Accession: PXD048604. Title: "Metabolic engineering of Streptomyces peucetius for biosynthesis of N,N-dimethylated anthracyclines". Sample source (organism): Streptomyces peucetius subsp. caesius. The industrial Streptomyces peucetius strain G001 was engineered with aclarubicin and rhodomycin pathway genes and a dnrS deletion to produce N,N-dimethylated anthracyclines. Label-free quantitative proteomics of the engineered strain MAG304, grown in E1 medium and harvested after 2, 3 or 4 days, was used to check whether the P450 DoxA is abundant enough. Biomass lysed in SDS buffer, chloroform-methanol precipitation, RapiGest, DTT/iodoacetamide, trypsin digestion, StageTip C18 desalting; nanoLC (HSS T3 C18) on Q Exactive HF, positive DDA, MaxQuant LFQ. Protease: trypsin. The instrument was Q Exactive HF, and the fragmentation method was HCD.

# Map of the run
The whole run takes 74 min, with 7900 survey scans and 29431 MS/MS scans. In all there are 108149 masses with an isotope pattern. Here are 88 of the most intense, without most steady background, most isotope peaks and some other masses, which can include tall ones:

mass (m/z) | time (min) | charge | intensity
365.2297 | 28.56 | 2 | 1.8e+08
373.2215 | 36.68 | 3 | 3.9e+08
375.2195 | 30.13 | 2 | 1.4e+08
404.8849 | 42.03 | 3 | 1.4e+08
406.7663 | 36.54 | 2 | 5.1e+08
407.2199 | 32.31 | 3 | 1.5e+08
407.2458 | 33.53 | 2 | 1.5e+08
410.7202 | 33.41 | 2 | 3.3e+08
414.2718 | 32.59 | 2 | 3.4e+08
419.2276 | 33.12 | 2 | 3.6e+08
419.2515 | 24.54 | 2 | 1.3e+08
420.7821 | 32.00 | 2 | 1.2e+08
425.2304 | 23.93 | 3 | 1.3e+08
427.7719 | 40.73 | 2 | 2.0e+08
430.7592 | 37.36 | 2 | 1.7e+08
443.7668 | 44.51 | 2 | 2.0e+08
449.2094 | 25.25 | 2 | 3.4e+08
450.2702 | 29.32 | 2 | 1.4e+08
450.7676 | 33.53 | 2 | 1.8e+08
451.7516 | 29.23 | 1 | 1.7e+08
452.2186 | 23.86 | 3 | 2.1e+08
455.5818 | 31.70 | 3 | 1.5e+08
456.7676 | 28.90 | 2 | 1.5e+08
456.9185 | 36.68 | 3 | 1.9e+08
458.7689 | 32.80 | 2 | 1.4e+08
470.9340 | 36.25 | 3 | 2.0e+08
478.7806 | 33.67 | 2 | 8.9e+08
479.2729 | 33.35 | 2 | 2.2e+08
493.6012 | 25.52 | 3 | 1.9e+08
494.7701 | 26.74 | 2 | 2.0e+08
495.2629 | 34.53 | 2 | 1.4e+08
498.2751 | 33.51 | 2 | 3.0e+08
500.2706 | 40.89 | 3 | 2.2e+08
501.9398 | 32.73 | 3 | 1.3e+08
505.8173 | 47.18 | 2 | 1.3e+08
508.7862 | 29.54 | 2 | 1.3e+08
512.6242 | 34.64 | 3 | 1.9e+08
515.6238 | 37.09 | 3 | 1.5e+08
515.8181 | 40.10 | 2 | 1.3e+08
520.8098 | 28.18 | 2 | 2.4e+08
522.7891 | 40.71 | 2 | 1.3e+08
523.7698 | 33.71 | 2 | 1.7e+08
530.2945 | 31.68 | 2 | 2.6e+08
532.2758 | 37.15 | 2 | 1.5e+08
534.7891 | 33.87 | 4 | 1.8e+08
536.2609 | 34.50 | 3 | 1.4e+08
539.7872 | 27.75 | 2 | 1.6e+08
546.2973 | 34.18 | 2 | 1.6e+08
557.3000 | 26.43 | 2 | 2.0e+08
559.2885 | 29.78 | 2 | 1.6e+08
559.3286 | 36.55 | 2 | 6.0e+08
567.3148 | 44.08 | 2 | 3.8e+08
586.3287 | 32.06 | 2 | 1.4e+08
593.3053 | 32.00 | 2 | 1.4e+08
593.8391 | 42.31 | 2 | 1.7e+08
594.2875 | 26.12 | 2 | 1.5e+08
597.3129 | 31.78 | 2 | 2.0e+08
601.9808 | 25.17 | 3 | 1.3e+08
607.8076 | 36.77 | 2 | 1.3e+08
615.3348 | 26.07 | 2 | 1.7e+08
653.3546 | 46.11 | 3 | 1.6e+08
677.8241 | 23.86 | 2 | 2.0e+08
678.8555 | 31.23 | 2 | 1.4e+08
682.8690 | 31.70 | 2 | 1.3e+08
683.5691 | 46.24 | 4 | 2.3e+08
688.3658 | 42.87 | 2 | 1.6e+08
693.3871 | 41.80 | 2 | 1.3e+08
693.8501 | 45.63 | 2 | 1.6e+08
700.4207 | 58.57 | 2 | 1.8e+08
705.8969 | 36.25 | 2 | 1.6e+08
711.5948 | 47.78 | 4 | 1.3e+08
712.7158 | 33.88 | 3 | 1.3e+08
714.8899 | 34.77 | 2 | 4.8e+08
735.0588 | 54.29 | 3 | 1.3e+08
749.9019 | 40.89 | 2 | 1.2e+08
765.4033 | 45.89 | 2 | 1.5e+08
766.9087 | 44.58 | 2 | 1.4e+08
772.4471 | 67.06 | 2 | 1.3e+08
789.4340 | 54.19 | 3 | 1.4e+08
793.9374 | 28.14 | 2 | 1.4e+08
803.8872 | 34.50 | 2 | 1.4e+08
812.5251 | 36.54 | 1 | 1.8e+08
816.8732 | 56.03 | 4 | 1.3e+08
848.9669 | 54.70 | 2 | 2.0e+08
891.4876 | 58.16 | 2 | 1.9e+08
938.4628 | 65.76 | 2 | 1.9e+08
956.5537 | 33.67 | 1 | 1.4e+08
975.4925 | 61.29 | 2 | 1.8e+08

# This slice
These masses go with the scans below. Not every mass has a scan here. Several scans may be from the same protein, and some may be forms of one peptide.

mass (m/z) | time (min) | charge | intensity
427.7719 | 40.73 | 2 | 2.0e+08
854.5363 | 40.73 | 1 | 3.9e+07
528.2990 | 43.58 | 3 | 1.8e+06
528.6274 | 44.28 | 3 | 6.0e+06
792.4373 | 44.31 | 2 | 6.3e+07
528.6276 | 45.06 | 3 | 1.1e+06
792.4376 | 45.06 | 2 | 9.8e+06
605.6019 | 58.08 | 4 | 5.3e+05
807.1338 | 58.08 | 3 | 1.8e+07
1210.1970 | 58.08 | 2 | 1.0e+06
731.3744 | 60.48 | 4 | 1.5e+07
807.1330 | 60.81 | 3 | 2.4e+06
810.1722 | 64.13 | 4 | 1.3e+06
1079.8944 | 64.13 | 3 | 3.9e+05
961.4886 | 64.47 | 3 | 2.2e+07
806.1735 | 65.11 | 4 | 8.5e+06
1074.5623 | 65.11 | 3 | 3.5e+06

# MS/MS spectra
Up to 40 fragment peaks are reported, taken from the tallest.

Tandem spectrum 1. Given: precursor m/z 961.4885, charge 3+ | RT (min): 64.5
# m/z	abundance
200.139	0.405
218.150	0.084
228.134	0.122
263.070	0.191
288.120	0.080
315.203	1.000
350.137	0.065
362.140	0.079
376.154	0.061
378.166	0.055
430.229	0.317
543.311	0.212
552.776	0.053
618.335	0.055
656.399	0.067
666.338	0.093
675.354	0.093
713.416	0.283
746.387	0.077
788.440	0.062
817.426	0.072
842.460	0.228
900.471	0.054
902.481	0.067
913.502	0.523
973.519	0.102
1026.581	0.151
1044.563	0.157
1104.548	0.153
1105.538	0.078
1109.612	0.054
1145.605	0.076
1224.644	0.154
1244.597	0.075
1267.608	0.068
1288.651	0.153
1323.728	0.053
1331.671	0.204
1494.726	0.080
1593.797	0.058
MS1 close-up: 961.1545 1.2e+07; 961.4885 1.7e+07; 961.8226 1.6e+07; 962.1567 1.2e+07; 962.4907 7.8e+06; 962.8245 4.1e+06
Likeliest peptide: NLPVGHGLNAATGEYVDM(+15.99)IAEGIIDPAK picked at isotope +1
Confidence in the match: 0.99
Peak labels: 315.203 -> y3 | 913.502 -> y9 | 200.139 -> a2 | 430.229 -> y4 | 713.416 -> y7 | 842.460 -> y8 | 543.311 -> y5 | 1331.671 -> b14 | 263.070 -> internal-DM(+15.99) | 1044.563 -> b11 | 1224.644 -> y12-CH4SO | 1288.651 -> y12 | 1026.581 -> y10 | 228.134 -> b2 | 973.519 -> b10 | 666.338 -> b14++ | 675.354 -> b7 | 218.150 -> y2 | 288.120 -> internal-TGE | 1494.726 -> b15 | 362.140 -> internal-VDM(+15.99) | 1145.605 -> b12 | 656.399 -> y6 | 902.481 -> b9 | 350.137 -> internal-GEY | 788.440 -> b8 | 376.154 -> internal-DM(+15.99)I | 1593.797 -> b16 | 618.335 -> b6 | 378.166 -> internal-YVD | 1109.612 -> y11-CH4SO

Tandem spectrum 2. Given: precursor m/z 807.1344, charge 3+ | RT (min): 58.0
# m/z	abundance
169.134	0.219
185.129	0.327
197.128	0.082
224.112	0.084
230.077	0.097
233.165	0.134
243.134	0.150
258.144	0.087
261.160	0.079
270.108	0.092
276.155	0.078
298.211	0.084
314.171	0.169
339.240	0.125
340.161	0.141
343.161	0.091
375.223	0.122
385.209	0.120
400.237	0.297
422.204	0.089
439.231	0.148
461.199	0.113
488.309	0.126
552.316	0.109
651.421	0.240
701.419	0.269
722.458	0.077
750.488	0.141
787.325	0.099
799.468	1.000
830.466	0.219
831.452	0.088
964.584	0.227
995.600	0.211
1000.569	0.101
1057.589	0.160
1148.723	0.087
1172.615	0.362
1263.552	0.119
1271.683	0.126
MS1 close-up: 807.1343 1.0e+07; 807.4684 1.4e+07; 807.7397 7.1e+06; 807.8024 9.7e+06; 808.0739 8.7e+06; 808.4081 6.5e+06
Likeliest peptide: LALEAPLKQIAVN(+0.98)GGLEGGVIVEK
Confidence in the match: 0.99
Peak labels: 1172.615 -> y12 | 185.129 -> b2 | 701.419 -> y7 | 651.421 -> internal-PLKQIA | 964.584 -> b9 | 830.466 -> y8 | 314.171 -> internal-ALE | 1057.589 -> y11 | 488.309 -> y4 | 1271.683 -> y13 | 339.240 -> internal-PLK | 375.223 -> y3 | 385.209 -> internal-ALEA | 1000.569 -> y10 | 230.077 -> internal-N(+0.98)GG | 343.161 -> internal-AVN(+0.98)G | 258.144 -> y2-H2O | 298.211 -> b3 | 276.155 -> y2

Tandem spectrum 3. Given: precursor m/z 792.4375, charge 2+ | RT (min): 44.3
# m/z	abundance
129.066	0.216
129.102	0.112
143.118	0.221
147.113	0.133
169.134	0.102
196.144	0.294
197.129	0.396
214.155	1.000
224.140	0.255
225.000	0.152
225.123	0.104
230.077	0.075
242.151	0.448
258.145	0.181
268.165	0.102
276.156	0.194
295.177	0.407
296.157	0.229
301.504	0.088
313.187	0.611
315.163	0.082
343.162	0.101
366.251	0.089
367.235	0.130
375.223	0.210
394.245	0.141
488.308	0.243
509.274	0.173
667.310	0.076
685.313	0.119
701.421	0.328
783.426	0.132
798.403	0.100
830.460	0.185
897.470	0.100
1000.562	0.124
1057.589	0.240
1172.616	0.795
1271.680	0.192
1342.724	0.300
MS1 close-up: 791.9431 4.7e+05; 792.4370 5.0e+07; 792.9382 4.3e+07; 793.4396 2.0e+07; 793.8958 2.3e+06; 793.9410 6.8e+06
Compared with scan 2, the neutral mass is about 835.52 Da lighter. Recurring here: that scan's y3, y4, y7, y8, y10, y11, y12 and y13.
Likeliest peptide: QIAVN(+0.98)GGLEGGVIVEK
Confidence in the match: 0.99
Peak labels: 214.155 -> a2 | 1172.616 -> y12 | 313.187 -> b3 | 242.151 -> b2 | 295.177 -> b3-H2O | 701.421 -> y7 | 1342.724 -> y14 | 224.140 -> b2-H2O | 488.308 -> y4 | 1057.589 -> y11 | 296.157 -> b3-NH3 | 375.223 -> y3 | 276.156 -> y2 | 1271.680 -> y13 | 830.460 -> y8 | 258.145 -> y2-H2O | 509.274 -> b5-H2O | 394.245 -> b4-H2O | 147.113 -> y1 | 783.426 -> precursor-H2O++ | 1000.562 -> y10 | 129.102 -> y1-H2O | 225.123 -> b2-NH3 | 343.162 -> internal-AVN(+0.98)G | 230.077 -> internal-N(+0.98)GG

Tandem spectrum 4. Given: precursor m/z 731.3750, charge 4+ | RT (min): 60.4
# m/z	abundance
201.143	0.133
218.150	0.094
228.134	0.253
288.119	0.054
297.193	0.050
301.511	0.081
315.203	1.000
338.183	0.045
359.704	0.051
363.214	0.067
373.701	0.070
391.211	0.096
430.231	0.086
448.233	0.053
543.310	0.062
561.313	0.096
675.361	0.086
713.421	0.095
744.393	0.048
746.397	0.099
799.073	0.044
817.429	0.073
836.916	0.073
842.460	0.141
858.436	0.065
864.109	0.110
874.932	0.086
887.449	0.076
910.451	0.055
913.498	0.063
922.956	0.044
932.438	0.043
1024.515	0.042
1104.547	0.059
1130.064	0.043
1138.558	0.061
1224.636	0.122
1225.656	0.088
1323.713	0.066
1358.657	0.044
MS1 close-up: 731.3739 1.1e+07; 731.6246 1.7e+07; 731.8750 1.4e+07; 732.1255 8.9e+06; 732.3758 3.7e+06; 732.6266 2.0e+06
Likeliest peptide: NLPVGH(+57.02)GLNAATGEYVDMIAEGIIDPAK
Confidence in the match: 0.15
Other candidates: NLPVGHGLNAATGEYVDM(+57.02)IAEGIIDPAK, 0.05; NLPVGHGLNAATGE(+57.02)YVDMIAEGIIDPAK, 0.05; other, 0.75
Localization is not certain.
Peak labels, assuming the first: 315.203 -> y3 | 228.134 -> b2 | 842.460 -> y8 | 713.421 -> y7 | 218.150 -> y2 | 430.231 -> y4 | 675.361 -> b6 | 913.498 -> y9 | 543.310 -> y5 | 288.119 -> internal-TGE | 448.233 -> internal-PVGH(+57.02) | 297.193 -> a3 | 338.183 -> b6++

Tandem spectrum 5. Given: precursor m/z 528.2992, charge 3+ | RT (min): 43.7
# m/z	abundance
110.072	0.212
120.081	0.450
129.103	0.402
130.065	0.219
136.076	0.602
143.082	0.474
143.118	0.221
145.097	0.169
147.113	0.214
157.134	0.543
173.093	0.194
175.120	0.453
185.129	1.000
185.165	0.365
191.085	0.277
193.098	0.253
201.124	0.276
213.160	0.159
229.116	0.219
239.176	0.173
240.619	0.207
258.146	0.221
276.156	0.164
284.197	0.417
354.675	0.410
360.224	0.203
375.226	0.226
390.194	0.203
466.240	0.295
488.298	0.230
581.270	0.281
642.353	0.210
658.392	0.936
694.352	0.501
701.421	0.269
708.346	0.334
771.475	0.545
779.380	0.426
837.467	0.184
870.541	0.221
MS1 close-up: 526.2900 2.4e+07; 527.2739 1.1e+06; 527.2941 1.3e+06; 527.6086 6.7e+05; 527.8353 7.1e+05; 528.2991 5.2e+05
Against scan 3, this peptide measures about 0.98 Da lighter. The peaks in common include that scan's y1, y2, y3 and y7.
Likeliest peptide: QIAVNGGLEGGVIVEK
Confidence in the match: 0.90
Peak labels: 129.103 -> y1-H2O | 701.421 -> y7 | 375.226 -> y3 | 258.146 -> y2-H2O | 147.113 -> y1 | 276.156 -> y2
Probably co-isolated: HRADIDAILDQYR [z=3] - 175.120 -> y1 | 466.240 -> y3 | 581.270 -> y4 | 694.352 -> y5 | 708.346 -> b6 | 779.380 -> b7

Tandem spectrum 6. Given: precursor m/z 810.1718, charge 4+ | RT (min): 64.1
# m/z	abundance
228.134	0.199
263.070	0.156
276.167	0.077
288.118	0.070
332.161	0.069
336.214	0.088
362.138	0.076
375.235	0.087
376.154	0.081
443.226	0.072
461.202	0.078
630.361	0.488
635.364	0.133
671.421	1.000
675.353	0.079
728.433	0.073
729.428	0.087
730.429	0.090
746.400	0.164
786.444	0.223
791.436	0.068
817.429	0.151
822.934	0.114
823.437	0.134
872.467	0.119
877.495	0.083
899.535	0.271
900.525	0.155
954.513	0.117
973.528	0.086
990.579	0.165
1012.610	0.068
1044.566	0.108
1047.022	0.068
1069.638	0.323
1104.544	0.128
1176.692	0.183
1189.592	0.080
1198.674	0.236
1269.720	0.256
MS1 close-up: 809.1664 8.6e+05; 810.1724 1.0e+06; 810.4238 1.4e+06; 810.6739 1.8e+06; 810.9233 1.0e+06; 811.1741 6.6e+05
Likeliest peptide: NLPVGHGLNAATGEYVDM(+15.99)IAEGIIDPAKVTR
Confidence in the match: 0.99
Peak labels: 671.421 -> y6 | 1069.638 -> y10 | 899.535 -> y8 | 1269.720 -> y12 | 1198.674 -> y11 | 786.444 -> y7 | 228.134 -> b2 | 263.070 -> internal-DM(+15.99) | 817.429 -> y23+++ | 823.437 -> y15++ 13C | 635.364 -> y12++ | 1104.544 -> b22-H2O++ | 872.467 -> y16++ | 822.934 -> y15++ | 1044.566 -> b11 | 336.214 -> y6++ | 375.235 -> y3 | 973.528 -> b10 | 376.154 -> internal-DM(+15.99)I | 675.353 -> b7 | 276.167 -> y2 | 362.138 -> internal-VDM(+15.99) | 443.226 -> b9-NH3++ | 288.118 -> internal-TGE | 332.161 -> internal-M(+15.99)IA | 1012.610 -> y9 | 1047.022 -> y19++

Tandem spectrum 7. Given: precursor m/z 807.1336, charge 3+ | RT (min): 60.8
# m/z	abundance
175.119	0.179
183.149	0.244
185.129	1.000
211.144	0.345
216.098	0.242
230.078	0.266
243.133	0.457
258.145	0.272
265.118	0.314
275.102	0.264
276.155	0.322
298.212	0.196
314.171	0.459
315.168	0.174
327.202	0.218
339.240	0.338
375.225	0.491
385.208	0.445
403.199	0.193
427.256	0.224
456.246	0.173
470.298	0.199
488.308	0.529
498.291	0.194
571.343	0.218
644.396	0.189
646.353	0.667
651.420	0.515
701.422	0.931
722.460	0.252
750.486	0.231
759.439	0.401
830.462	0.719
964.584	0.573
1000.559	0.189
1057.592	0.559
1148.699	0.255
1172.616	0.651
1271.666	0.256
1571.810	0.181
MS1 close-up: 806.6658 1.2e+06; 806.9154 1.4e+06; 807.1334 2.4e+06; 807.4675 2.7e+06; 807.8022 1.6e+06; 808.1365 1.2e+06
Same precursor as scan 2, but 3 min later. Shared peaks include scan 2's y3, y4, y7, y8, y10, y11, y12 and y13.
Likeliest peptide: LALEAPLKQIAVN(+0.98)GGLEGGVIVEK
Confidence in the match: 0.99
Peak labels: 185.129 -> b2 | 701.422 -> y7 | 830.462 -> y8 | 1172.616 -> y12 | 964.584 -> b9 | 1057.592 -> y11 | 488.308 -> y4 | 651.420 -> internal-PLKQIA | 375.225 -> y3 | 314.171 -> internal-ALE | 243.133 -> internal-LE | 385.208 -> internal-ALEA | 211.144 -> internal-PL | 339.240 -> internal-PLK | 276.155 -> y2 | 258.145 -> y2-H2O | 230.078 -> internal-N(+0.98)GG | 1271.666 -> y13 | 1148.699 -> b11 | 183.149 -> internal-PL-CO | 427.256 -> b4 | 327.202 -> internal-GGVI | 470.298 -> y4-H2O | 298.212 -> b3 | 498.291 -> b5 | 1000.559 -> y10 | 644.396 -> y6

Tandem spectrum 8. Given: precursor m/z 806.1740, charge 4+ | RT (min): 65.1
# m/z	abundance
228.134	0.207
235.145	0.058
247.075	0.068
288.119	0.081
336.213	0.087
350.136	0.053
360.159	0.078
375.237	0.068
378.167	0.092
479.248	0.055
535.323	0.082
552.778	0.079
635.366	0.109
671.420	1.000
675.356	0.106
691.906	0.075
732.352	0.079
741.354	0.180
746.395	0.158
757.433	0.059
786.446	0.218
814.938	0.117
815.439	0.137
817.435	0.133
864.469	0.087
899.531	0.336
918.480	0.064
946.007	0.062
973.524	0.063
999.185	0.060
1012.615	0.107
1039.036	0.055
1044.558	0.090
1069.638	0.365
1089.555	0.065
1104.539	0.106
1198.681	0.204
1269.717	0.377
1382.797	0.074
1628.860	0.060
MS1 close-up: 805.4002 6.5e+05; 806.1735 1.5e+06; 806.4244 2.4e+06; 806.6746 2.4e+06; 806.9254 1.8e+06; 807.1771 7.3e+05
Relative to scan 6, the neutral mass is about 15.99 Da lighter. The peaks in common include scan 6's y6++, y7, y8, y9, y10, y11, y12 and y12++. Shifted by that mass, divided by the ion's charge: scan 6's y15++ to 814.938, y16++ to 864.469, y19++ to 1039.036.
Likeliest peptide: NLPVGHGLNAATGEYVDMIAEGIIDPAKVTR
Confidence in the match: 0.99
Peak labels: 671.420 -> y6 | 1269.717 -> y12 | 1069.638 -> y10 | 899.531 -> y8 | 786.446 -> y7 | 228.134 -> b2 | 1198.681 -> y11 | 815.439 -> y15++ 13C | 814.938 -> y15++ | 635.366 -> y12++ | 1012.615 -> y9 | 675.356 -> b7 | 378.167 -> internal-YVD | 1044.558 -> b11 | 864.469 -> y16++ | 336.213 -> y6++ | 535.323 -> y10++ | 288.119 -> internal-TGE | 360.159 -> internal-DMI | 691.906 -> y13++ | 1382.797 -> y13 | 375.237 -> y3 | 247.075 -> internal-DM | 1089.555 -> y20++ | 973.524 -> b10 | 946.007 -> y17++ | 1628.860 -> y15 | 757.433 -> y14++ | 1039.036 -> y19++ | 350.136 -> internal-GEY

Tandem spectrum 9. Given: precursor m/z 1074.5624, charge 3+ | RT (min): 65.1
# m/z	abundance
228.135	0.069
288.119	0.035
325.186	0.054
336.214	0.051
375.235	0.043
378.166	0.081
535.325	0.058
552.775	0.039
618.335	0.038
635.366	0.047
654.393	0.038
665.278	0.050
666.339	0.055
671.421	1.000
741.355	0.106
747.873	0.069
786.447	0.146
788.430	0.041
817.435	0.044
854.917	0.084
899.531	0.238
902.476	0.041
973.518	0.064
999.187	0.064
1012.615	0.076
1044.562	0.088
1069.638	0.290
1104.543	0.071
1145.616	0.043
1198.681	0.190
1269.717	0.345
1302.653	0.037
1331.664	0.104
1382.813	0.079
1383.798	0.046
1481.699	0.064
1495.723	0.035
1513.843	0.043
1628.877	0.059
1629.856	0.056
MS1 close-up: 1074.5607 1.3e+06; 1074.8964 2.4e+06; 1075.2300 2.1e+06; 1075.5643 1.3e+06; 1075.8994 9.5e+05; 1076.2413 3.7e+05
Same neutral mass as scan 8, in a different charge state and at about the same time. Shared peaks include scan 8's y9, y10, y10++, y11, y12, y12++, y13 and y15.
Likeliest peptide: NLPVGHGLNAATGEYVDMIAEGIIDPAKVTR
Confidence in the match: 0.99
Peak labels: 671.421 -> y6 | 1269.717 -> y12 | 1069.638 -> y10 | 899.531 -> y8 | 1198.681 -> y11 | 786.447 -> y7 | 1331.664 -> b14 | 1044.562 -> b11 | 854.917 -> b17++ | 378.166 -> internal-YVD | 1382.813 -> y13 | 1012.615 -> y9 | 228.135 -> b2 | 747.873 -> b15++ | 973.518 -> b10 | 1628.877 -> y15 | 535.325 -> y10++ | 666.339 -> b14++ | 325.186 -> b3 | 336.214 -> y6++ | 635.366 -> y12++ | 1145.616 -> b12 | 1513.843 -> y14 | 375.235 -> y3 | 902.476 -> b9 | 788.430 -> b8 | 654.393 -> y6-NH3 | 618.335 -> b6 | 288.119 -> internal-TGE

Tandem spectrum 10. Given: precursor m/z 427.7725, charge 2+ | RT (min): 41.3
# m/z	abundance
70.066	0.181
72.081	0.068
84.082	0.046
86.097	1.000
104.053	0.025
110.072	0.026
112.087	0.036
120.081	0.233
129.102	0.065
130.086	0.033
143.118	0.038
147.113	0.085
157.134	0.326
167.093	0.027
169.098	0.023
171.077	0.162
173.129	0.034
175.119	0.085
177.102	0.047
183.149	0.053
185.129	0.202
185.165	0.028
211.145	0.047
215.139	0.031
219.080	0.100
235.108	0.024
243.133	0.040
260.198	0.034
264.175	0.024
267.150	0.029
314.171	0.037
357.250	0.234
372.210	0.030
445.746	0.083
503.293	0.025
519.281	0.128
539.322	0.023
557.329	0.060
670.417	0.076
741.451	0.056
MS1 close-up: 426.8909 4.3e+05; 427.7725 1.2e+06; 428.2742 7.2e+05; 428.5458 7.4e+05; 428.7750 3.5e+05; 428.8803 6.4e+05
Likeliest peptide: LALEAPLK
Confidence in the match: 0.99
Peak labels: 86.097 -> immonium L/I | 157.134 -> a2 | 357.250 -> y3 | 185.129 -> b2 | 70.066 -> immonium P | 147.113 -> y1 | 670.417 -> y6 | 129.102 -> y1-H2O | 557.329 -> y5 | 741.451 -> y7 | 183.149 -> internal-PL-CO | 211.145 -> internal-PL | 84.082 -> immonium K-NH3 | 243.133 -> internal-LE | 314.171 -> internal-ALE | 260.198 -> y2 | 130.086 -> y1-NH3 | 215.139 -> internal-LE-CO | 169.098 -> internal-AP | 539.322 -> y5-H2O

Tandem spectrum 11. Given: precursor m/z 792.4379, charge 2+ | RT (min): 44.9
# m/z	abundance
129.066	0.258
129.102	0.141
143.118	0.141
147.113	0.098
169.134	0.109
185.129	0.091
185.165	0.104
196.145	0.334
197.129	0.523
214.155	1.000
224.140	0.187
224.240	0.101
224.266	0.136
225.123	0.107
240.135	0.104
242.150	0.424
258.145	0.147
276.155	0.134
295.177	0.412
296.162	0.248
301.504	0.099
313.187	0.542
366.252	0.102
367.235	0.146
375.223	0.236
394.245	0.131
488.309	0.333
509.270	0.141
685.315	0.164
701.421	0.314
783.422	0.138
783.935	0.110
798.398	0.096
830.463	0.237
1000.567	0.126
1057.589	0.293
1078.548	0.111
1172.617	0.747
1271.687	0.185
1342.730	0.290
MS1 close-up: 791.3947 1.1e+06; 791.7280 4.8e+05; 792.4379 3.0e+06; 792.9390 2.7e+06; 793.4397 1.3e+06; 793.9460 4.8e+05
Same precursor as scan 3. Shared peaks include scan 3's y4, y7, y8, y10, y11, y12, y13 and y14.
Likeliest peptide: QIAVN(+0.98)GGLEGGVIVEK
Confidence in the match: 0.99
Peak labels: 214.155 -> a2 | 1172.617 -> y12 | 313.187 -> b3 | 242.150 -> b2 | 295.177 -> b3-H2O | 488.309 -> y4 | 701.421 -> y7 | 1057.589 -> y11 | 1342.730 -> y14 | 296.162 -> b3-NH3 | 830.463 -> y8 | 375.223 -> y3 | 224.140 -> b2-H2O | 1271.687 -> y13 | 258.145 -> y2-H2O | 509.270 -> b5-H2O | 129.102 -> y1-H2O | 276.155 -> y2 | 394.245 -> b4-H2O | 1000.567 -> y10 | 1078.548 -> b12-H2O | 225.123 -> b2-NH3 | 147.113 -> y1 | 185.129 -> internal-IA

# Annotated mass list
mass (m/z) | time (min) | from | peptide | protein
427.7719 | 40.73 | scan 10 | LALEAPLK | groL
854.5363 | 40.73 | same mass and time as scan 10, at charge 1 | LALEAPLK | groL
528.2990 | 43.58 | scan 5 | QIAVNGGLEGGVIVEK | groL
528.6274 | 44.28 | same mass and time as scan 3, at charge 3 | QIAVN(+0.98)GGLEGGVIVEK | groL
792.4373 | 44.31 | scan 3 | QIAVN(+0.98)GGLEGGVIVEK | groL
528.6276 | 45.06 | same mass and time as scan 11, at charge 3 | QIAVN(+0.98)GGLEGGVIVEK | groL
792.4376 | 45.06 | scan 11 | QIAVN(+0.98)GGLEGGVIVEK | groL
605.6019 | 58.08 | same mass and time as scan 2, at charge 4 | LALEAPLKQIAVN(+0.98)GGLEGGVIVEK | groL
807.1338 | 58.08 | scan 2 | LALEAPLKQIAVN(+0.98)GGLEGGVIVEK | groL
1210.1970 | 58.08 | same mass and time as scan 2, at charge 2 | LALEAPLKQIAVN(+0.98)GGLEGGVIVEK | groL
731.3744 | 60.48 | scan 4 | NLPVGH(+57.02)GLNAATGEYVDMIAEGIIDPAK (only a guess) | groL, if the peptide is right
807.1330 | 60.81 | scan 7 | LALEAPLKQIAVN(+0.98)GGLEGGVIVEK | groL
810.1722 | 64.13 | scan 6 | NLPVGHGLNAATGEYVDM(+15.99)IAEGIIDPAKVTR | groL
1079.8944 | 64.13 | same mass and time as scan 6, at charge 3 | NLPVGHGLNAATGEYVDM(+15.99)IAEGIIDPAKVTR | groL
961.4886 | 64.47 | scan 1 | NLPVGHGLNAATGEYVDM(+15.99)IAEGIIDPAK picked at isotope +1 | groL
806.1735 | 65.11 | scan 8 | NLPVGHGLNAATGEYVDMIAEGIIDPAKVTR | groL
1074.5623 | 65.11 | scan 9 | NLPVGHGLNAATGEYVDMIAEGIIDPAKVTR | groL

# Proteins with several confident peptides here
- Scans 1, 2, 3, 5, 6, 7, 8, 9, 10 and 11: 5 peptides of Chaperonin GroEL (groL, A0ABY6I7C9). These scans cover residues 442-465 and 468-498 of its 540 residues. Scan 4 may belong here too.